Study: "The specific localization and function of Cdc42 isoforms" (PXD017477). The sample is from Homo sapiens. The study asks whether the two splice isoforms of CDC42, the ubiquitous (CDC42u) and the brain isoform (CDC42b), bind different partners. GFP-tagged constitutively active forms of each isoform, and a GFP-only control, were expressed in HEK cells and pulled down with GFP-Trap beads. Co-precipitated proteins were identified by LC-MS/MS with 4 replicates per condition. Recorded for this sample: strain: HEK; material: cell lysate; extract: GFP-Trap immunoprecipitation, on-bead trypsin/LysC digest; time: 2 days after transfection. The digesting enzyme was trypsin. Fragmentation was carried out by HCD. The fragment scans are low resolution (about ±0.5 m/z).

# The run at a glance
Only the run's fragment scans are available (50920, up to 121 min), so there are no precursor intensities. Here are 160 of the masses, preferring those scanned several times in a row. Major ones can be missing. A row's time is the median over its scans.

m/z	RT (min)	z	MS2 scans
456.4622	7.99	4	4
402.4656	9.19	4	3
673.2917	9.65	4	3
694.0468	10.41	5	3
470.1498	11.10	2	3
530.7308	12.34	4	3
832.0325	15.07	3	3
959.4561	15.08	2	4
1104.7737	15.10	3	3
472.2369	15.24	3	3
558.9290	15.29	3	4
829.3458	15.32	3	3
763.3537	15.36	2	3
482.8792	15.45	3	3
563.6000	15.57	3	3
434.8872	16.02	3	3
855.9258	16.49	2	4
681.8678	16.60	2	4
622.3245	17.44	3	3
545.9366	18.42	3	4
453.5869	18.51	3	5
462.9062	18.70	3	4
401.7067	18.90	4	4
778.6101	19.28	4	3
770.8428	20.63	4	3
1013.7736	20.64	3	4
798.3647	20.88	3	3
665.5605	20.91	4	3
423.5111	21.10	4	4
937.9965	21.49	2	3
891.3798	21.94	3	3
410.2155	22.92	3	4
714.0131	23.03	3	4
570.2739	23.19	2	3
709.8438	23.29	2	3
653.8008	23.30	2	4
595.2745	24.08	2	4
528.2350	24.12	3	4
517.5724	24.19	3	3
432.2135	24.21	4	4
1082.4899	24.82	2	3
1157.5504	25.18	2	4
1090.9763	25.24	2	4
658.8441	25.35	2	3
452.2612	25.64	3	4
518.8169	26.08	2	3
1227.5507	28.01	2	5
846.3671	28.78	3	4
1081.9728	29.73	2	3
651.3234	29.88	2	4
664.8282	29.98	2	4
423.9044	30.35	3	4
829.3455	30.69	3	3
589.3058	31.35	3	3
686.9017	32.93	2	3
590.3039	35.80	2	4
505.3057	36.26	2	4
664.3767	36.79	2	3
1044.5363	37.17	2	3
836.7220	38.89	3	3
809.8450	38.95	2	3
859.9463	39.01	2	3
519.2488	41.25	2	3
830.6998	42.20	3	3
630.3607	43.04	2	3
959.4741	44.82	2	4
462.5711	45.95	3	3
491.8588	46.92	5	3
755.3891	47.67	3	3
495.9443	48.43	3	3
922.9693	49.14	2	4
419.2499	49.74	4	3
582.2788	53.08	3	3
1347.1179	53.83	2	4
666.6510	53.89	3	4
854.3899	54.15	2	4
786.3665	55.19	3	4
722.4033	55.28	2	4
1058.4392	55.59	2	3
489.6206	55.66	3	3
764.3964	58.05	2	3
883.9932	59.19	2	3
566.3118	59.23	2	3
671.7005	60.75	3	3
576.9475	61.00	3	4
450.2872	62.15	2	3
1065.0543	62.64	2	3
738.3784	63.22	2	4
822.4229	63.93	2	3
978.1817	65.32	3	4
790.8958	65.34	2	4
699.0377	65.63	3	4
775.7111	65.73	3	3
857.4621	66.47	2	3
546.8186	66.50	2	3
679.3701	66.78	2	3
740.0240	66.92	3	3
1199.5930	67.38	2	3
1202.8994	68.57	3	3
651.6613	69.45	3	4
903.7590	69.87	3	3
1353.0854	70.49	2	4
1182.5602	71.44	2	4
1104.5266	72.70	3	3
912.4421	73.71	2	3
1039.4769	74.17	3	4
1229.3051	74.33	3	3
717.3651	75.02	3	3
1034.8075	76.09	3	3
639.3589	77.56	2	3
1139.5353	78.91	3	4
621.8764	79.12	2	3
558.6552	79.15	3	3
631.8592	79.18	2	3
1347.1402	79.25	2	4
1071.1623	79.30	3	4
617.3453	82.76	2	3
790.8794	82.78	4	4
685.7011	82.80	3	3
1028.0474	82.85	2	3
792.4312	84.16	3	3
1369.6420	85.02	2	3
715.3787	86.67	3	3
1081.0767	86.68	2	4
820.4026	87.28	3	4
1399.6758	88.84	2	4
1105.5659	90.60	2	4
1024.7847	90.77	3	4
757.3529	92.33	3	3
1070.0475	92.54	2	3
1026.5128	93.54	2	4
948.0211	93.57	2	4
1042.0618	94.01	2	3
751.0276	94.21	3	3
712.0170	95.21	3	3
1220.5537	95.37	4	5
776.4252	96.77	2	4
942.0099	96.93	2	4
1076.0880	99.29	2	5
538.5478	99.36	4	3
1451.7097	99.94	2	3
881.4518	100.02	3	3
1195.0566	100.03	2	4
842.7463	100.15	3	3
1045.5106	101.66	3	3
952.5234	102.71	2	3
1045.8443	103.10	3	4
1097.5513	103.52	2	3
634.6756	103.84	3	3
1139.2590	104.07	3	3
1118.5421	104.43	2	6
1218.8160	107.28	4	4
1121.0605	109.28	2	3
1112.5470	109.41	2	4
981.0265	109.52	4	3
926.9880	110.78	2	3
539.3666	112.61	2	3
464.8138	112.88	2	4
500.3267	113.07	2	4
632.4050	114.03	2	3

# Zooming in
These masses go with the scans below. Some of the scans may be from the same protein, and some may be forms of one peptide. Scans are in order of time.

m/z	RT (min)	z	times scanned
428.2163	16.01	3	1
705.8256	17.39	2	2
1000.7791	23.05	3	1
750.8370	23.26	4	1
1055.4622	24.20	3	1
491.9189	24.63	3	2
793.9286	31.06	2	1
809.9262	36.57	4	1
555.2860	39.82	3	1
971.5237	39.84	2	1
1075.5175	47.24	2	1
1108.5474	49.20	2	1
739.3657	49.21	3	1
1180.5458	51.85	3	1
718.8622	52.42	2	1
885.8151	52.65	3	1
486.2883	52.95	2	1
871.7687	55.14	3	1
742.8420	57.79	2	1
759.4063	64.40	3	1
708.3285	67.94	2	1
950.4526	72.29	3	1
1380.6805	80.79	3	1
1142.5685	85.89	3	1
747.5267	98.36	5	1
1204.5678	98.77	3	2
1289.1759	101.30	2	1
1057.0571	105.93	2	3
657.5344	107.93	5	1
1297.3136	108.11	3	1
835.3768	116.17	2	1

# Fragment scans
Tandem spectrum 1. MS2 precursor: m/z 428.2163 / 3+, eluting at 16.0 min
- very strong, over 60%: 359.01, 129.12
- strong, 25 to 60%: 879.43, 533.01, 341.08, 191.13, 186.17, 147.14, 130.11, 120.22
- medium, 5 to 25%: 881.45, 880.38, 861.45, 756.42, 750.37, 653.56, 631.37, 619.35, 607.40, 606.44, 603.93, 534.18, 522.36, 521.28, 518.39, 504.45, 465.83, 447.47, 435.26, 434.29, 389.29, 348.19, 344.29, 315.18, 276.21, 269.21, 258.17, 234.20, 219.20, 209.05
What it could be:
#1 AFGKEMTEIEK (prob. 0.99)
Source protein: ATP-binding cassette sub-family B member 10, mitochondrial (ABCB10, Q9NRK6)
Peak assignments: y1 (147.14); y2 (276.21); y3 (389.29); y4 (518.39); y5 (619.35); y6 (750.37); y7 (879.43); y9 2+ (533.01); y10 2+ (606.44); b2 (219.20); y1-H2O (129.12); y7-H2O (861.45); a2 (191.13); y8 2+ or b9 2+ (504.45); Imm-F (120.22); y7 13C (880.38)

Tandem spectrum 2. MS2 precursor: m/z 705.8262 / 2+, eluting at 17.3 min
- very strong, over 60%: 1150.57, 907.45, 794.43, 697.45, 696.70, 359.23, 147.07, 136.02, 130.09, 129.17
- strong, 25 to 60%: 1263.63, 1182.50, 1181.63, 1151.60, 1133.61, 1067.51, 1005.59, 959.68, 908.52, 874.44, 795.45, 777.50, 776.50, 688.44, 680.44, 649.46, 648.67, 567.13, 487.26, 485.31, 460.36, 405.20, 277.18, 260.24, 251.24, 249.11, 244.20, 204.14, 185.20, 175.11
What it could be:
#1 QTNGCLNGYTPSR (prob. 0.90)
Source protein: Uridine-cytidine kinase 2 (UCK2, Q9BZX2)
Peak assignments: y1 (175.11); y3 (359.23); y4 (460.36); y6 (680.44); y7 (794.43); y8 (907.45); y10 (1067.51); y11 (1181.63); b5-NH3 (487.26); p-H2O 2+ (696.70); Imm-Y (136.02); y7 13C (795.45); y8 13C (908.52); y11 13C (1182.50)

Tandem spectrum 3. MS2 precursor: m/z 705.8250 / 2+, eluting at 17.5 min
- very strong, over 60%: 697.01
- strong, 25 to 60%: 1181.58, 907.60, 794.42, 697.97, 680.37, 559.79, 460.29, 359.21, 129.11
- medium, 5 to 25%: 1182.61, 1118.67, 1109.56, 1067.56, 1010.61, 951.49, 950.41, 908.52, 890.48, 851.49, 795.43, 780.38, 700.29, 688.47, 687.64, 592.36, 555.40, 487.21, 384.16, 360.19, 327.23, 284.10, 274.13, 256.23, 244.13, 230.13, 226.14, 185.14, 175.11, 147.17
The same precursor as scan 2 and at about the same time. Recurring here: that scan's y1, y3, y4, y6, y7, y8, y10 and y11.
What it could be:
#1 QTNGCLNGYTPSR (prob. 0.90)
Source protein: Uridine-cytidine kinase 2 (UCK2, Q9BZX2)
Peak assignments: y1 (175.11); y3 (359.21); y4 (460.29); y6 (680.37); y7 (794.42); y8 (907.60); y9 (1010.61); y10 (1067.56); y11 (1181.58); b2 (230.13); y2-H2O (244.13); y8-NH3 (890.48); b3-NH3 (327.23); b4-NH3 (384.16); b5-NH3 (487.21); p-H2O 2+ (697.01); y3 13C (360.19); y7 13C (795.43); y8 13C (908.52); y11 13C (1182.61)

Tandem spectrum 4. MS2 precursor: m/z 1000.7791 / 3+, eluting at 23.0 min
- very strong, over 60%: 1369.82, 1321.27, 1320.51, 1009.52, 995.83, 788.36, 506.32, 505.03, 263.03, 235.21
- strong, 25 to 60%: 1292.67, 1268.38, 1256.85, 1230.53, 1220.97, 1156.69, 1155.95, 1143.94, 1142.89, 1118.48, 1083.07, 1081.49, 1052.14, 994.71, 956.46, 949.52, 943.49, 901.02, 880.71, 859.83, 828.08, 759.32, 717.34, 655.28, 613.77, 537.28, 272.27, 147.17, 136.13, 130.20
What it could be:
#1 MMVSSGDKMEDATANGQEDSKAPDGSTLK (prob. 0.90)
Source protein: a variant or close relative of Solute carrier family 26 member 6 (SLC26A6, Q9BXS9)
Peak assignments: y1 (147.17); y7 (717.34); y8 (788.36); y11 (1118.48); y17 2+ (859.83); y21 2+ (1083.07); y27 2+ (1369.82); b2 (263.03); b22 2+ (1142.89); b26 3+ or y26 3+ (880.71); b26 2+ or y26 2+ (1320.51); p-H2O 3+ (994.71)

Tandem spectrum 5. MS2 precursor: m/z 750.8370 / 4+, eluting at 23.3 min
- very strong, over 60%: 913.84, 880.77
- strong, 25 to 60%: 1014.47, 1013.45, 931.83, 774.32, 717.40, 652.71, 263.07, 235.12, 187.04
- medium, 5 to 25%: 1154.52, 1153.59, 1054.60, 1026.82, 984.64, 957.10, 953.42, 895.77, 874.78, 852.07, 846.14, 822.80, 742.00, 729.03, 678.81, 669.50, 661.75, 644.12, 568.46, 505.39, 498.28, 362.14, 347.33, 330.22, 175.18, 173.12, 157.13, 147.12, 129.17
The same neutral mass as scan 4, in a different charge state and at about the same time. Shared peaks include that scan's b2, y1 and y7.
What it could be:
#1 MMVSSGDKMEDATANGQEDSKAPDGSTLK (prob. 0.90)
Source protein: a variant or close relative of Solute carrier family 26 member 6 (SLC26A6, Q9BXS9)
Peak assignments: y1 (147.12); y5 (505.39); y7 (717.40); y15 2+ (774.32); y18 2+ (895.77); y19 2+ (953.42); y20 3+ (678.81); y27 3+ (913.84); y28 3+ (957.10); b2 (263.07); b3 (362.14); y1-H2O (129.17); a2 (235.12); y26 3+ or b26 3+ (880.77)

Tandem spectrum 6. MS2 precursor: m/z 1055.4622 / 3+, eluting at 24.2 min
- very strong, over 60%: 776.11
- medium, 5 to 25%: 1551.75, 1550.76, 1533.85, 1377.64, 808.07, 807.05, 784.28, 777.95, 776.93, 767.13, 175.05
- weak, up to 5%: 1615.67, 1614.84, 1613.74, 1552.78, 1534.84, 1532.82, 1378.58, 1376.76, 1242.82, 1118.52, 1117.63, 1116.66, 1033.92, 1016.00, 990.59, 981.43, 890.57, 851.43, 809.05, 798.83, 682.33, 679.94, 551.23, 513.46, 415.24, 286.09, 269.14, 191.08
What it could be: unassigned

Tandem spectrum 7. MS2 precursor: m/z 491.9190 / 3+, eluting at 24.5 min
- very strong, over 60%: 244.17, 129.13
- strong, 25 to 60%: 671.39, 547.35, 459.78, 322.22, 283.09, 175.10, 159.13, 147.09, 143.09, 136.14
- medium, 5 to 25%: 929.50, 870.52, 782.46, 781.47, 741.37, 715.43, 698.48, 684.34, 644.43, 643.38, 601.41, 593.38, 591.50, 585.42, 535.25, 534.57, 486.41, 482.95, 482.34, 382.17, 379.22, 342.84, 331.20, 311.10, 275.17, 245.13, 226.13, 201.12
What it could be:
#1 KYNPTWHCIVGR (prob. 0.90)
Source protein: Dynein light chain 1, cytoplasmic (DYNLL1, P63167) (or a close relative)
Peak assignments: y1 (175.10); y3 (331.20); y5 (547.35); y6 (684.34); y6 2+ (342.84); y7 (870.52); y8 2+ (486.41); y9 2+ (535.25); b9 3+ (382.17); b2-NH3 (275.17); Imm-Y (136.14); Imm-W (159.13)

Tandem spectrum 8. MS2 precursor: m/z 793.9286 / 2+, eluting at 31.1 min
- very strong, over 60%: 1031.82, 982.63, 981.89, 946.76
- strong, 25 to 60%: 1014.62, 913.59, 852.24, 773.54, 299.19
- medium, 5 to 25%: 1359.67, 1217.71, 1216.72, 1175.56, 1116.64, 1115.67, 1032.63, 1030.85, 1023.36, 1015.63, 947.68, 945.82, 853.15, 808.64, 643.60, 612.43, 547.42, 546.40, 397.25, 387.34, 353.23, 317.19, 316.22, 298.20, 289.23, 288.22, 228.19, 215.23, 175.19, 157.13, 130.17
What it could be:
#1 EIQTTTGNQQVLVR (prob. 0.90)
Source protein: Retinol dehydrogenase 11 (RDH11, Q8TC12)
Peak assignments: y1 (175.19); y3 (387.34); y8 (913.59); y9 (1014.62); y10 (1115.67); y11 (1216.72); y1-H2O (157.13); b3-H2O (353.23); a2 (215.23); y9 13C (1015.63); y10 13C (1116.64); y11 13C (1217.71)

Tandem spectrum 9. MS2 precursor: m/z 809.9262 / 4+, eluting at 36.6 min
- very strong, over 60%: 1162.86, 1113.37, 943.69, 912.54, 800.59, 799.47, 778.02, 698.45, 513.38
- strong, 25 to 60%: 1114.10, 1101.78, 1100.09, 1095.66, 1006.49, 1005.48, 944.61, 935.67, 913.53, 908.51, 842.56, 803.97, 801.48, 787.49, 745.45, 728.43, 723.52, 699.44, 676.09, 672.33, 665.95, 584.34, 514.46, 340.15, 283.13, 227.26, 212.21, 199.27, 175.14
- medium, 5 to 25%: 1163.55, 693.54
What it could be:
#1 RGTTESKEVLSQGQQQGAPNAGVITNAPLQR as its M+1 isotope (prob. 0.85)
#2 something else (prob. 0.15)
Source protein: Coiled-coil domain-containing protein R3HCC1L (R3HCC1L, Q7Z5L2)
Peak assignments: y1 (175.14); y4 (513.38); y5 (584.34); y6 (698.45); y7 (799.47); y8 (912.54); y13 2+ (676.09); y16 2+ (803.97); b18 2+ (943.69); b21 3+ (723.52); b22 2+ (1113.37); b23 2+ (1162.86); y4 13C (514.46); y6 13C (699.44); y8 13C (913.53)

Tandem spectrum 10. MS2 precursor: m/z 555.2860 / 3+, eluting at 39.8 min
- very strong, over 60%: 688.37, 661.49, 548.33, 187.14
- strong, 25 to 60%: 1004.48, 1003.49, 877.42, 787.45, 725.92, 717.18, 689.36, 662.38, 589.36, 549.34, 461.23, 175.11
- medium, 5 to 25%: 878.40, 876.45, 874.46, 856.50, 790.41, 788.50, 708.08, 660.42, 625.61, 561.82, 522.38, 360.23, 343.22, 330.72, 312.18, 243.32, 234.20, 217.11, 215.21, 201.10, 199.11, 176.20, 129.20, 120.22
What it could be:
#1 LRCDTVVSEISTGQR (prob. 0.90)
Source protein: Probable arginine--tRNA ligase, mitochondrial (RARS2, Q5T160)
Peak assignments: y1 (175.11); y3 (360.23); y4 (461.23); y5 (548.33); y6 (661.49); y7 (790.41); y8 (877.42); b3 2+ (187.14); b6 (688.37); b7 (787.45); b8 (874.46); b9 (1003.49); y3-NH3 (343.22); b8-H2O (856.50); y5 13C (549.34); y6 13C (662.38); b6 13C (689.36); b7 13C (788.50); y8 13C (878.40); b9 13C (1004.48)

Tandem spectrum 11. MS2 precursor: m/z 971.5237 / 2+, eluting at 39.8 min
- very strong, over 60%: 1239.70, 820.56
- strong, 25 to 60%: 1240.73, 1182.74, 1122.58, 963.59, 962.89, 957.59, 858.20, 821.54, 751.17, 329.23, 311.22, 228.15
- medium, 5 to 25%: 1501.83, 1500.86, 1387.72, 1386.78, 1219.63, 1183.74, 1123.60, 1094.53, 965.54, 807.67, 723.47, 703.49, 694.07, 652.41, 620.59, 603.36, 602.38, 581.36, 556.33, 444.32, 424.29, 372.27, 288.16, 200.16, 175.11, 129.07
What it could be:
#1 NITLNFGPQHPAAHGVLR (prob. 0.99)
Source protein: NADH dehydrogenase [ubiquinone] iron-sulfur protein 2, mitochondrial (NDUFS2, O75306)
Peak assignments: y1 (175.11); y2 (288.16); y4 (444.32); y5 (581.36); y6 (652.41); y7 (723.47); y8 (820.56); y9 (957.59); y11 (1182.74); y12 (1239.70); y12 2+ (620.59); y13 (1386.78); y13 2+ (694.07); y14 (1500.86); y14 2+ (751.17); y15 2+ (807.67); y16 2+ (858.20); b2 (228.15); b3 (329.23); b5 (556.33); b6 (703.49); b10 (1122.58); b11 (1219.63); b3-H2O (311.22); b4-H2O (424.29); a2 (200.16); p-H2O 2+ (962.89); y8 13C (821.54); b10 13C (1123.60); y11 13C (1183.74); y12 13C (1240.73); y13 13C (1387.72); y14 13C (1501.83)

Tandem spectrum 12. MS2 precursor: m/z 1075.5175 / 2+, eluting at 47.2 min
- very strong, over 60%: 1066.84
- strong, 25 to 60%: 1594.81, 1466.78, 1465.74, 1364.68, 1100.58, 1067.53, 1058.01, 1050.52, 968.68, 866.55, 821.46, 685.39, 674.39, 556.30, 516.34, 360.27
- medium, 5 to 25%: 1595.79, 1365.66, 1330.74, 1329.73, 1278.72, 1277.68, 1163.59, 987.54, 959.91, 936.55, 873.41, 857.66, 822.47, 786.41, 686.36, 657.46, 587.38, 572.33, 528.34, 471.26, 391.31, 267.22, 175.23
What it could be:
#1 LTGFHETSNINDFSAGVANR (prob. 0.99)
Source protein: Glutamine synthetase (GLUL, P15104)
Peak assignments: y1 (175.23); y3 (360.27); y5 (516.34); y6 (587.38); y7 (674.39); y8 (821.46); y9 (936.55); y10 (1050.52); y11 (1163.59); y12 (1277.68); y13 (1364.68); y14 (1465.74); y15 (1594.81); y16 2+ (866.55); y18 2+ (968.68); b5 (556.30); b6 (685.39); b7 (786.41); b8 (873.41); b9 (987.54); b10 (1100.58); b12 (1329.73); y16-H2O 2+ (857.66); a4 (391.31); a5 (528.34); a6 or y7-NH3 (657.46); p-H2O 2+ (1066.84); b6 13C (686.36); y8 13C (822.47); y12 13C (1278.72); b12 13C (1330.74); y13 13C (1365.66); y14 13C (1466.78); y15 13C (1595.79)

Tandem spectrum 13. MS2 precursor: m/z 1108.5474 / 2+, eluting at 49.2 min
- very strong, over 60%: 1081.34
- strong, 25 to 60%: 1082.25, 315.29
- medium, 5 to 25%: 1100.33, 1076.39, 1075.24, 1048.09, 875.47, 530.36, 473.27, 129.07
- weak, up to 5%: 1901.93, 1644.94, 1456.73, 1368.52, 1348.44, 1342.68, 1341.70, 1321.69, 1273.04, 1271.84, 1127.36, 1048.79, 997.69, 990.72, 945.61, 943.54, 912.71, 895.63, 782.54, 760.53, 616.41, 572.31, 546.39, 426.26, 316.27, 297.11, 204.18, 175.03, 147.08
What it could be:
#1 GSRGDVPILTTEDDMVSQPAK (prob. 0.99)
Source protein: Metaxin-3 (MTX3, Q5HYI7)
Peak assignments: y1 (147.08); y3 (315.29); y5 (530.36); y7 (760.53); y8 (875.47); y12 (1321.69); y15 (1644.94); b5 (473.27); b6 (572.31); b8 (782.54); b9 (895.63); b13 (1341.70); b14 (1456.73); b18 (1901.93); y1-H2O (129.07); y4-NH3 (426.26); b13 13C (1342.68)

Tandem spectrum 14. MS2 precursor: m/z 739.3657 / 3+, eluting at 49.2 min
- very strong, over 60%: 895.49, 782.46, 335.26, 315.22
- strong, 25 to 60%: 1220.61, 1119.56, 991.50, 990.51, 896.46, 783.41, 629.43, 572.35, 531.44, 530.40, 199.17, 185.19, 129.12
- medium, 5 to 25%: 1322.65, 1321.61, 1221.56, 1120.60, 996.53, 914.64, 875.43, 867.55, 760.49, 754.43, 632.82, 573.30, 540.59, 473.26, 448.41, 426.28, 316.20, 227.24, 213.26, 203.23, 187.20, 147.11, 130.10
Same neutral mass as scan 13, at another charge and at about the same time. Recurring here: scan 13's b8, b9, y1, y3, y5, y7, y8 and y12.
What it could be:
#1 GSRGDVPILTTEDDMVSQPAK (prob. 0.99)
Source protein: Metaxin-3 (MTX3, Q5HYI7)
Peak assignments: y1 (147.11); y3 (315.22); y5 (530.40); y6 (629.43); y7 (760.49); y8 (875.43); y9 (990.51); y10 (1119.56); y11 (1220.61); y12 (1321.61); b5 (473.26); b6 (572.35); b7 2+ (335.26); b8 (782.46); b9 (895.49); b9 2+ (448.41); b10 (996.53); y1-H2O (129.12); y4-NH3 (426.28); b11-H2O 2+ (540.59); a8 (754.43); a9 (867.55); b6 13C (573.30); b8 13C (783.41); b9 13C (896.46); y9 13C (991.50); y10 13C (1120.60); y11 13C (1221.56); y12 13C (1322.65)

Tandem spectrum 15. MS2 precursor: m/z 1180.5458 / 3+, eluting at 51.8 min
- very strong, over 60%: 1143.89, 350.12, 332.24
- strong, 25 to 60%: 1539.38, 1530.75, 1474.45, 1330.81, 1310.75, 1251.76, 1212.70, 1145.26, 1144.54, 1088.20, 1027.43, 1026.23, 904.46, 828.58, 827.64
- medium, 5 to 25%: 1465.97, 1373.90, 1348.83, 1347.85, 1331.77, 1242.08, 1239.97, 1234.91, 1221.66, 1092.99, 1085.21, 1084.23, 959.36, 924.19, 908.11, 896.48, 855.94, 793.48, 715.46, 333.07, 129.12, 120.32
What it could be:
#1 DSFIENSSSNCTSGSSKPNSPSISPSILSNTEHK as its M+1 isotope (prob. 0.65)
#2 DSFIENSSSN[+0.9840]CTSGSSKPNSPSISPSILSNTEHK (prob. 0.20)
#3 something else (prob. 0.15)
The extra dalton could be deamidation or an isotope peak.
Source protein: Ataxin-2 (ATXN2, Q99700), if the peptide is right
Peak assignments for the first candidate: y6 (715.46); y11 (1212.70); y16 2+ (855.94); y17 2+ (904.46); y21 2+ (1084.23); y27 2+ (1373.90); y29 2+ (1474.45); y30 3+ (1026.23); b3 (350.12); b7 (793.48); y1-H2O (129.12); b3-H2O (332.24); Imm-F (120.32)

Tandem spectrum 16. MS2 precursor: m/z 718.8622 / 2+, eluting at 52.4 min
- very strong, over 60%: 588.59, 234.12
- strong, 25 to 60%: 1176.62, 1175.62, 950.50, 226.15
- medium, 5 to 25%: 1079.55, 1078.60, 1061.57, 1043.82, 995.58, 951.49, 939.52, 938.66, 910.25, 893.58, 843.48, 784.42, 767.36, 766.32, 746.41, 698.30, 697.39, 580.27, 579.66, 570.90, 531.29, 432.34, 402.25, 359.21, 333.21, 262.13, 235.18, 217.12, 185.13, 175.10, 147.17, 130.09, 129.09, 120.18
What it could be:
#1 NFPQGFNTVVGEK (prob. 0.99)
Source protein: ATP-binding cassette sub-family B member 10, mitochondrial (ABCB10, Q9NRK6)
Peak assignments: y1 (147.17); y3 (333.21); y4 (432.34); y5 (531.29); y7 (746.41); y8 (893.58); y9 (950.50); y10 (1078.60); y11 (1175.62); y11 2+ (588.59); b2 (262.13); b3 (359.21); y1-H2O (129.09); y10-NH3 (1061.57); a2 (234.12); Imm-F (120.18); y9 13C (951.49); y10 13C (1079.55); y11 13C (1176.62)

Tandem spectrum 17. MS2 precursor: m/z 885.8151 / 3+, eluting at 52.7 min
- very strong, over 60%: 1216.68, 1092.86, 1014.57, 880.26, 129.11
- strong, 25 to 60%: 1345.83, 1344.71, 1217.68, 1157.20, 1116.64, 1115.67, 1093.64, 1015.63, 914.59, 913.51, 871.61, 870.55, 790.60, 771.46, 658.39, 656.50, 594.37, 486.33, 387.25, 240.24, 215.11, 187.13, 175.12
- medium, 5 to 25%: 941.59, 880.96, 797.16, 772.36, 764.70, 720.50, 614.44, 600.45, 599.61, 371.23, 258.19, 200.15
Against scan 8, this peptide measures about 1068.58 Da heavier. Shared peaks include that scan's y1, y3, y8, y9, y10 and y11.
What it could be:
#1 DVEKGELVAKEIQTTTGNQQVLVR (prob. 0.99)
Source protein: Retinol dehydrogenase 11 (RDH11, Q8TC12)
Peak assignments: y1 (175.12); y3 (387.25); y4 (486.33); y5 (614.44); y8 (913.51); y9 (1014.57); y10 (1115.67); y11 (1216.68); y12 (1344.71); y20 2+ (1092.86); b2 (215.11); b6 (658.39); b8 (870.55); b9 (941.59); b12 2+ (656.50); b13 2+ (720.50); a2 (187.13); b8 13C (871.61); y8 13C (914.59); y9 13C (1015.63); y10 13C (1116.64); y11 13C (1217.68); y12 13C (1345.83)

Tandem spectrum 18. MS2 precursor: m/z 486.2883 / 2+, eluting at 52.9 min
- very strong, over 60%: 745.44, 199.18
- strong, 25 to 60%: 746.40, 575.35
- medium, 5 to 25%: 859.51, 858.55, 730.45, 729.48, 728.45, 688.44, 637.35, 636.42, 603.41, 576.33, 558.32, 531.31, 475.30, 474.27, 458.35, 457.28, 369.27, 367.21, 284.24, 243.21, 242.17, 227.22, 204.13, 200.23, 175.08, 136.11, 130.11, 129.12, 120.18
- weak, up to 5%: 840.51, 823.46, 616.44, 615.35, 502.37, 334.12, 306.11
What it could be:
#1 LLGITPVCR (prob. 0.90)
Source protein: Probable arginine--tRNA ligase, mitochondrial (RARS2, Q5T160)
Peak assignments: y1 (175.08); y4 (474.27); y5 (575.35); y6 (688.44); y7 (745.44); y8 (858.55); b2 (227.22); b3 (284.24); y4-NH3 (457.28); y5-NH3 (558.32); y7-NH3 (728.45); y8-H2O (840.51); a2 (199.18); a4 (369.27); y4 13C (475.30); y5 13C (576.33); y7 13C (746.40); y8 13C (859.51)

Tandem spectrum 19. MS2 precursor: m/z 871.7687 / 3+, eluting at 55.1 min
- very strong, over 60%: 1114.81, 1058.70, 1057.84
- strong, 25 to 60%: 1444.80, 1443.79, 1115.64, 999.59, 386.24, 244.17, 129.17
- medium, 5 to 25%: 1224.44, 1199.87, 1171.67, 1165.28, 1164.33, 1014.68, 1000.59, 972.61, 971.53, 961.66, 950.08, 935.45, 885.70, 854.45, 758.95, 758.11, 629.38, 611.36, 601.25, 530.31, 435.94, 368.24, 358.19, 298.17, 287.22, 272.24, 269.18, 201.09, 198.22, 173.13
What it could be:
#1 AGSAVISEEGRSPGSGEATPEAWVIR (prob. 0.90)
Source protein: Diacylglycerol kinase theta (DGKQ, P52824)
Peak assignments: y7 2+ (435.94); y8 (971.53); y10 (1171.67); y17 2+ (885.70); y18 2+ (950.08); y19 2+ (1014.68); y20 2+ (1057.84); y21 2+ (1114.81); y22 2+ (1164.33); y23 2+ (1199.87); b2 (129.17); b4 (287.22); b5 (386.24); b3-H2O (198.22); b4-H2O (269.18); b5-H2O (368.24); a5 or b8 2+ (358.19)

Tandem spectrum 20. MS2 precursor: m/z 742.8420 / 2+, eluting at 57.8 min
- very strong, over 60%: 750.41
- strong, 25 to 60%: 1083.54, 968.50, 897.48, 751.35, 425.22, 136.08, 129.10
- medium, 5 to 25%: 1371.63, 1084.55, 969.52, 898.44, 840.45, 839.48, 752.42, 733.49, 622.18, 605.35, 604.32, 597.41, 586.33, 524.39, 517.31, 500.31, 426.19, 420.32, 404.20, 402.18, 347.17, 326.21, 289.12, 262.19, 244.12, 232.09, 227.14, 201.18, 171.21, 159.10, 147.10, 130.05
What it could be:
#1 LGCQDAFPEVYDK (prob. 0.90)
Source protein: Delta(24)-sterol reductase (DHCR24, Q15392)
Peak assignments: y1 (147.10); y2 (262.19); y3 (425.22); y4 (524.39); y6 (750.41); y7 (897.48); y8 (968.50); y9 (1083.54); y12 (1371.63); b2 (171.21); b4 (402.18); b5 (517.31); y1-H2O (129.10); y2-H2O (244.12); y10-H2O 2+ (597.41); b5-NH3 (500.31); Imm-Y (136.08); y3 13C (426.19); y6 13C (751.35); y7 13C (898.44); y8 13C (969.52); y9 13C (1084.55)

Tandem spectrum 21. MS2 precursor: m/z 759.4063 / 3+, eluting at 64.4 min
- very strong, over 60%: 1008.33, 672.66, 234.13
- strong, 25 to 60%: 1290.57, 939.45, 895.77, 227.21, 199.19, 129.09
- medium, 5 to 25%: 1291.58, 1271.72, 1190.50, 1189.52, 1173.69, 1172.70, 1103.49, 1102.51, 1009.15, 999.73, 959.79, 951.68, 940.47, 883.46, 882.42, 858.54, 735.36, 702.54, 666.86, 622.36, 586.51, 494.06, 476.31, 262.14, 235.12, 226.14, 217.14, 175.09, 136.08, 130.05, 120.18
Compared with scan 16, this peptide measures about 839.49 Da heavier. The peaks in common include scan 16's b2. Shifted by that mass, divided by the ion's charge: scan 16's y3 to 1172.70 (y12 here), y4 to 1271.72 (y13 here), y11 2+ to 1008.33 (y20 2+ here).
What it could be:
#1 NFPQGFNTVVGEKGVLLSGGQK (prob. 0.90)
Source protein: ATP-binding cassette sub-family B member 10, mitochondrial (ABCB10, Q9NRK6)
Peak assignments: y5 (476.31); y7 (702.54); y9 (858.54); y10 2+ (494.06); y12 (1172.70); y13 (1271.72); y18 2+ (895.77); y19 2+ (959.79); y20 2+ (1008.33); y20 3+ (672.66); b2 (262.14); b12 (1290.57); y1-H2O (129.09); a2 (234.13); Imm-F (120.18); y12 13C (1173.69); b12 13C (1291.58)

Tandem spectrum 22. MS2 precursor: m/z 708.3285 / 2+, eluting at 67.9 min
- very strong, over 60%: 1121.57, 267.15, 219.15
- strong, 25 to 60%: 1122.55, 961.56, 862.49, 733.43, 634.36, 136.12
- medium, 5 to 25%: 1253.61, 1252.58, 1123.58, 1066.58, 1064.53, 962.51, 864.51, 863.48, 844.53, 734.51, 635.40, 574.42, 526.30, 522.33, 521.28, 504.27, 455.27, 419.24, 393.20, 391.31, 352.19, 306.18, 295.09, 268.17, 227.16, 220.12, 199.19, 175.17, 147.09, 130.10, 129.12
What it could be:
#1 YMGCVEVLQSMR (prob. 0.90)
Source protein: SHC-transforming protein 1 (SHC1, P29353) (or a close relative)
Peak assignments: y1 (175.17); y2 (306.18); y3 (393.20); y4 (521.28); y5 (634.36); y6 (733.43); y7 (862.49); y8 (961.56); y9 (1064.53); y10 (1121.57); y11 (1252.58); b2 (295.09); b3 (352.19); b4 (455.27); y4-NH3 (504.27); y7-H2O (844.53); a2 (267.15); a5 (526.30); y4 13C (522.33); y5 13C (635.40); y6 13C (734.51); y7 13C (863.48); y8 13C (962.51); y10 13C (1122.55); y11 13C (1253.61)

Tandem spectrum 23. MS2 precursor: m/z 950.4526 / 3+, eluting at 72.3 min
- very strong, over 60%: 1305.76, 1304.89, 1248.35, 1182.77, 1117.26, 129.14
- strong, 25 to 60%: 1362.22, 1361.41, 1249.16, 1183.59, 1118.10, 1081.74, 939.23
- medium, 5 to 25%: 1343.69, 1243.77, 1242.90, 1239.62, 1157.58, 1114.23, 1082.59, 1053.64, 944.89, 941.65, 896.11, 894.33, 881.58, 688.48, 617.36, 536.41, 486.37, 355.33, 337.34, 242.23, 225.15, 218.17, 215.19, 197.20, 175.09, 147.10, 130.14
What it could be: no peptide assigned

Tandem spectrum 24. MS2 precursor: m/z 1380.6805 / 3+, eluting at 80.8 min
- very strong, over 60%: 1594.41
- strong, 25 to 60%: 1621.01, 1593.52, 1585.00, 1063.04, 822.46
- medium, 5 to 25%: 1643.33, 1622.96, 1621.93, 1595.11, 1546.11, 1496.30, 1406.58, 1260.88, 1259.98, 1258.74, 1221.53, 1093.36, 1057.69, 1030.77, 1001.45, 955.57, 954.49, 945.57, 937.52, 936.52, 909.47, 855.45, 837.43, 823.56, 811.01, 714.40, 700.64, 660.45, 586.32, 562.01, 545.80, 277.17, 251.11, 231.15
What it could be: no reliable match

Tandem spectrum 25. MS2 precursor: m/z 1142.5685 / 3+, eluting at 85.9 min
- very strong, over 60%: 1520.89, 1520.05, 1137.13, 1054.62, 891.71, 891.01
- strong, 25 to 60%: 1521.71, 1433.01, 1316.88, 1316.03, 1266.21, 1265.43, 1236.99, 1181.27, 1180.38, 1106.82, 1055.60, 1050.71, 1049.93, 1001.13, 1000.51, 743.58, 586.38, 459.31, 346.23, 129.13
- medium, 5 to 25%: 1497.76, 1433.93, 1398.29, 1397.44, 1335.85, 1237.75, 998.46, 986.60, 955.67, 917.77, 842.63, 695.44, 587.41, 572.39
What it could be:
#1 ESCLEAYTGIVQGLKGDQENVHPDVMLVQPR (prob. 0.90)
Source protein: Importin subunit beta-1 (KPNB1, Q14974)
Peak assignments: y6 (743.58); y7 (842.63); y9 (1054.62); y16 2+ (917.77); y21 2+ (1180.38); y22 2+ (1236.99); y23 2+ (1265.43); y24 2+ (1316.03); y25 2+ (1397.44); y26 2+ (1433.01); y26 3+ (955.67); y27 2+ (1497.76); y27 3+ (998.46); y9 13C (1055.60)

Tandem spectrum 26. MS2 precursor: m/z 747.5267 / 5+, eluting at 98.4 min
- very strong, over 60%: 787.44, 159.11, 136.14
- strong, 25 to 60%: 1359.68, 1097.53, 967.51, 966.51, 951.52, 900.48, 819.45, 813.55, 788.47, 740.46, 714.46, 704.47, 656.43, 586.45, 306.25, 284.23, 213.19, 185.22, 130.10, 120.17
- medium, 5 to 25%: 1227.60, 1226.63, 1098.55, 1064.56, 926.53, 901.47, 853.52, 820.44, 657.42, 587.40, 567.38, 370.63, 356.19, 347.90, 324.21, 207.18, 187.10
What it could be:
#1 SVHGFQMLYADCYMNREEFWEMFDGSLYHK (prob. 0.90)
Source protein: Delta(24)-sterol reductase (DHCR24, Q15392)
Peak assignments: y2 (284.23); y6 (704.47); y7 (819.45); y8 (966.51); y9 (1097.53); y10 (1226.63); y17 3+ (740.46); b2 (187.10); b3 (324.21); b6 (656.43); b7 (787.44); b8 (900.48); y1-NH3 (130.10); b3-H2O (306.25); Imm-F (120.17); Imm-Y (136.14); Imm-W (159.11); b6 13C (657.42); b7 13C (788.47); y7 13C (820.44); b8 13C (901.47); y8 13C (967.51); y9 13C (1098.55); y10 13C (1227.60)

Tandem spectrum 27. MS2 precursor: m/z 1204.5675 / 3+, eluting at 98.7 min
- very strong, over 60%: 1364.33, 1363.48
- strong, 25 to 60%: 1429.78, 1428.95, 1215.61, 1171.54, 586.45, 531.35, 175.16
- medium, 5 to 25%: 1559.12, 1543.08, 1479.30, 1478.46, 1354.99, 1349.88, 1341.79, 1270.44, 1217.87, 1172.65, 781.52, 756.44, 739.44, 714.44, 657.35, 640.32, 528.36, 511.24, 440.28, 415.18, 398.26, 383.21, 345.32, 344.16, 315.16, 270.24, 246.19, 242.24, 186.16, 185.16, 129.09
What it could be:
#1 IAGTNAEVM[+15.9949]PAQWE[-18.0106]FQIGPCEGISMGDHLWVAR (prob. 0.15)
#2 IAGTNAEVM[+15.9949]PAQWEFQIGPCE[-18.0106]GISMGDHLWVAR (prob. 0.15)
#3 something else (prob. 0.70)
The site of the modification is ambiguous.
Source protein: Glutamine synthetase (GLUL, P15104), if the peptide is right
Peak assignments for the first candidate: y1 (175.16); y2 (246.19); y3 (345.32); y4 (531.35); y6 (781.52); y10 (1171.54); y10 2+ (586.45); y12 (1341.79); y24 2+ (1354.99); y25 2+ (1428.95); y26 2+ (1478.46); y27 2+ (1543.08); b2 (185.16); b3 (242.24); b6 (528.36); b7 (657.35); b8 (756.44); b5-NH3 (440.28); b6-NH3 (511.24); b7-NH3 (640.32); b8-NH3 (739.44); b26-H2O 2+ (1349.88); y10 13C (1172.65)

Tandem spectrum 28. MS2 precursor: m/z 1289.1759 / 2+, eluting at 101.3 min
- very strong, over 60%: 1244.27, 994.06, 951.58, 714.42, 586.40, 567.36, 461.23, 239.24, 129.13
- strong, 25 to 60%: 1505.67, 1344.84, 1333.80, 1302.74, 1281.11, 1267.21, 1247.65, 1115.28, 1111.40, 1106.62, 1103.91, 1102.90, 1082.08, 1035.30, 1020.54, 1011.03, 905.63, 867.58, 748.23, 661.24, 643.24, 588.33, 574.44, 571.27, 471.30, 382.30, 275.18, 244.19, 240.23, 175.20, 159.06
What it could be:
#1 AAQEFFQRLELGDVQALSLWQK (prob. 0.90)
Source protein: Probable arginine--tRNA ligase, mitochondrial (RARS2, Q5T160)
Peak assignments: y2 (275.18); y3 (461.23); y4 (574.44); y5 (661.24); b11 (1333.80); b13 (1505.67); y1-H2O (129.13); Imm-W (159.06)

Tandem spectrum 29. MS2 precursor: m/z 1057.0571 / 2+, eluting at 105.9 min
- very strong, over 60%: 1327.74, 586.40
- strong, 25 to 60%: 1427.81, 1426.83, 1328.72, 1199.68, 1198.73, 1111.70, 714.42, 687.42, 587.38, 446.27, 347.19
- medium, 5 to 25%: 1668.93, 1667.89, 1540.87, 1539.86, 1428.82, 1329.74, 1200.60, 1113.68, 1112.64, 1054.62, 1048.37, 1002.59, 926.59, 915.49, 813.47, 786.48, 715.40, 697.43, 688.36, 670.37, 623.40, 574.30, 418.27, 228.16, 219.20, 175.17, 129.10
What it could be: not identified

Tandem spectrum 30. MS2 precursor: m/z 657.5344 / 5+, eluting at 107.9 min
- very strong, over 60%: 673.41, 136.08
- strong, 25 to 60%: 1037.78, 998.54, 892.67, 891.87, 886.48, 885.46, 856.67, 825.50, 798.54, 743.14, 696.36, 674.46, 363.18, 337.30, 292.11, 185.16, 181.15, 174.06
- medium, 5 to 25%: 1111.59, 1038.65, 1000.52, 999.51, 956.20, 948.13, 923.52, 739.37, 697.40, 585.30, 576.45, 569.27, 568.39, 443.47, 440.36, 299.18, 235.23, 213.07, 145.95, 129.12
What it could be:
#1 [+42.0106]-MEGAKPTLQLVYQAVQALYHDPDPSGKER (prob. 0.90)
Source protein: Transportin-3 (TNPO3, Q9Y5L0)
Peak assignments: y5 (576.45); y6 (673.41); y6 2+ (337.30); y8 (885.46); y8 2+ (443.47); y9 (1000.52); y13 2+ (743.14); y15 2+ (856.67); y16 2+ (891.87); y17 2+ (956.20); b1 (174.06); b9 (998.54); b10 (1111.59); b7-H2O (739.37); y18 2+ or y28 3+ (1037.78); Imm-Y (136.08); y6 13C (674.46); y8 13C (886.48); b9 13C (999.51)

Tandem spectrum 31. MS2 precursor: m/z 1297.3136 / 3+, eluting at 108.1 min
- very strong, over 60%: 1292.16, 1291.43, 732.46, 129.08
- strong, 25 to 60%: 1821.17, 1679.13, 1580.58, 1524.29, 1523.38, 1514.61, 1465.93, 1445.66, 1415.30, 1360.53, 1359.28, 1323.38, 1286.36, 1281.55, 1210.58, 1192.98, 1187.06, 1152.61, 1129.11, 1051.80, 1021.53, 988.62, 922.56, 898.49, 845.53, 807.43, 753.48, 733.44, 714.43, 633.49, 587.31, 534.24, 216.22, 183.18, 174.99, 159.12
What it could be:
#1 KYLEVVLNTLQQASQAQVDKSDYDMVDYLNELR as its M+1 isotope (prob. 0.30)
#2 KYLEVVLNTLQQASQ[+0.9840]AQVDKSDYDMVDYLNELR (prob. 0.15)
#3 KYLEVVLNTLQQ[+0.9840]ASQAQVDKSDYDMVDYLNELR (prob. 0.10)
#4 KYLEVVLNTLQ[+0.9840]QASQAQVDKSDYDMVDYLNELR (prob. 0.10)
#5 something else (prob. 0.35)
Source protein: Importin subunit beta-1 (KPNB1, Q14974), if the peptide is right
Peak assignments for the first candidate: y1 (174.99); y6 (807.43); y7 (922.56); y8 (1021.53); y9 (1152.61); y17 2+ (1051.80); y24 2+ (1415.30); y25 2+ (1465.93); b4 (534.24); b5 (633.49); b6 (732.46); b7 (845.53); b10 2+ (587.31); b20 2+ (1129.11); b20 3+ (753.48); b6-H2O (714.43); b6 13C (733.44)

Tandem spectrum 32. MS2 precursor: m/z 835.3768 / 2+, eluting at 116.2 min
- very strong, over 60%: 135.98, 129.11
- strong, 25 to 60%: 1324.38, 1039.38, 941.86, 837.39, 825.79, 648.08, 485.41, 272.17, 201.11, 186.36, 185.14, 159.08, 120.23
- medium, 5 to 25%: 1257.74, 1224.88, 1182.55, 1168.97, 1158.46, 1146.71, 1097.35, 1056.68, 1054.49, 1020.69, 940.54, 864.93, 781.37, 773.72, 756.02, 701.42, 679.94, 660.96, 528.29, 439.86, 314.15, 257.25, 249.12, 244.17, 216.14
What it could be: no confident match

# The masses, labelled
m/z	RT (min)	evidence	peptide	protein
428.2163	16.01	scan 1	AFGKEMTEIEK	ABCB10
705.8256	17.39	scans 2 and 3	QTNGCLNGYTPSR	UCK2
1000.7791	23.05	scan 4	MMVSSGDKMEDATANGQEDSKAPDGSTLK	a variant or close relative of SLC26A6
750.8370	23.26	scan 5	MMVSSGDKMEDATANGQEDSKAPDGSTLK	a variant or close relative of SLC26A6
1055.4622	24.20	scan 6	unlabelled	-
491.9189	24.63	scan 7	KYNPTWHCIVGR	DYNLL1 (or a close relative)
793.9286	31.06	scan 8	EIQTTTGNQQVLVR	RDH11
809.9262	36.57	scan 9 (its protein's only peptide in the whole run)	RGTTESKEVLSQGQQQGAPNAGVITNAPLQR as its M+1 isotope	R3HCC1L (rests on one peptide)
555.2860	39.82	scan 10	LRCDTVVSEISTGQR	RARS2
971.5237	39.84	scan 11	NITLNFGPQHPAAHGVLR	NDUFS2
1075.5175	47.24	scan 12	LTGFHETSNINDFSAGVANR	GLUL
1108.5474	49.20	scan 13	GSRGDVPILTTEDDMVSQPAK	MTX3
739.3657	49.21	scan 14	GSRGDVPILTTEDDMVSQPAK	MTX3
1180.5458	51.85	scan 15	DSFIENSSSNCTSGSSKPNSPSISPSILSNTEHK as its M+1 isotope (uncertain)	ATXN2, if the peptide is right
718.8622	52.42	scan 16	NFPQGFNTVVGEK	ABCB10
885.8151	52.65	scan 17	DVEKGELVAKEIQTTTGNQQVLVR	RDH11
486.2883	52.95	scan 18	LLGITPVCR	RARS2
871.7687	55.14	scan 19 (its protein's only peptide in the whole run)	AGSAVISEEGRSPGSGEATPEAWVIR	DGKQ (rests on one peptide)
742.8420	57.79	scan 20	LGCQDAFPEVYDK	DHCR24
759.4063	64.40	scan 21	NFPQGFNTVVGEKGVLLSGGQK	ABCB10
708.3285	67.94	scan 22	YMGCVEVLQSMR	SHC1 (or a close relative)
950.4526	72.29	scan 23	unlabelled	-
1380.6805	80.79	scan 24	unlabelled	-
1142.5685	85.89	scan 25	ESCLEAYTGIVQGLKGDQENVHPDVMLVQPR	KPNB1
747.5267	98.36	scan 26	SVHGFQMLYADCYMNREEFWEMFDGSLYHK	DHCR24
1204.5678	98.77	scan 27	IAGTNAEVM[+15.9949]PAQWE[-18.0106]FQIGPCEGISMGDHLWVAR (only a guess)	GLUL, if the peptide is right
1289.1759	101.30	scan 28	AAQEFFQRLELGDVQALSLWQK	RARS2
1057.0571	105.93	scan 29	unlabelled	-
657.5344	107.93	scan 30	[+42.0106]-MEGAKPTLQLVYQAVQALYHDPDPSGKER	TNPO3
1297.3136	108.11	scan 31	KYLEVVLNTLQQASQAQVDKSDYDMVDYLNELR as its M+1 isotope (only a guess)	KPNB1, if the peptide is right
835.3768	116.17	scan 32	unlabelled	-

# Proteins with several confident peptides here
- Scans 1, 16 and 21: 3 peptides of ATP-binding cassette sub-family B member 10, mitochondrial (ABCB10, Q9NRK6). These scans cover residues 366-376 and 618-639 of its 738 residues.
- Scans 8 and 17: 2 peptides of Retinol dehydrogenase 11 (RDH11, Q8TC12). These scans cover residues 74-97 of its 318 residues.
- Scans 10, 18 and 28: 3 peptides of Probable arginine--tRNA ligase, mitochondrial (RARS2, Q5T160). These scans cover residues 72-86, 222-243 and 569-577 of its 578 residues.
- Scans 20 and 26: 2 peptides of Delta(24)-sterol reductase (DHCR24, Q15392). These scans cover residues 463-492 and 497-509 of its 516 residues.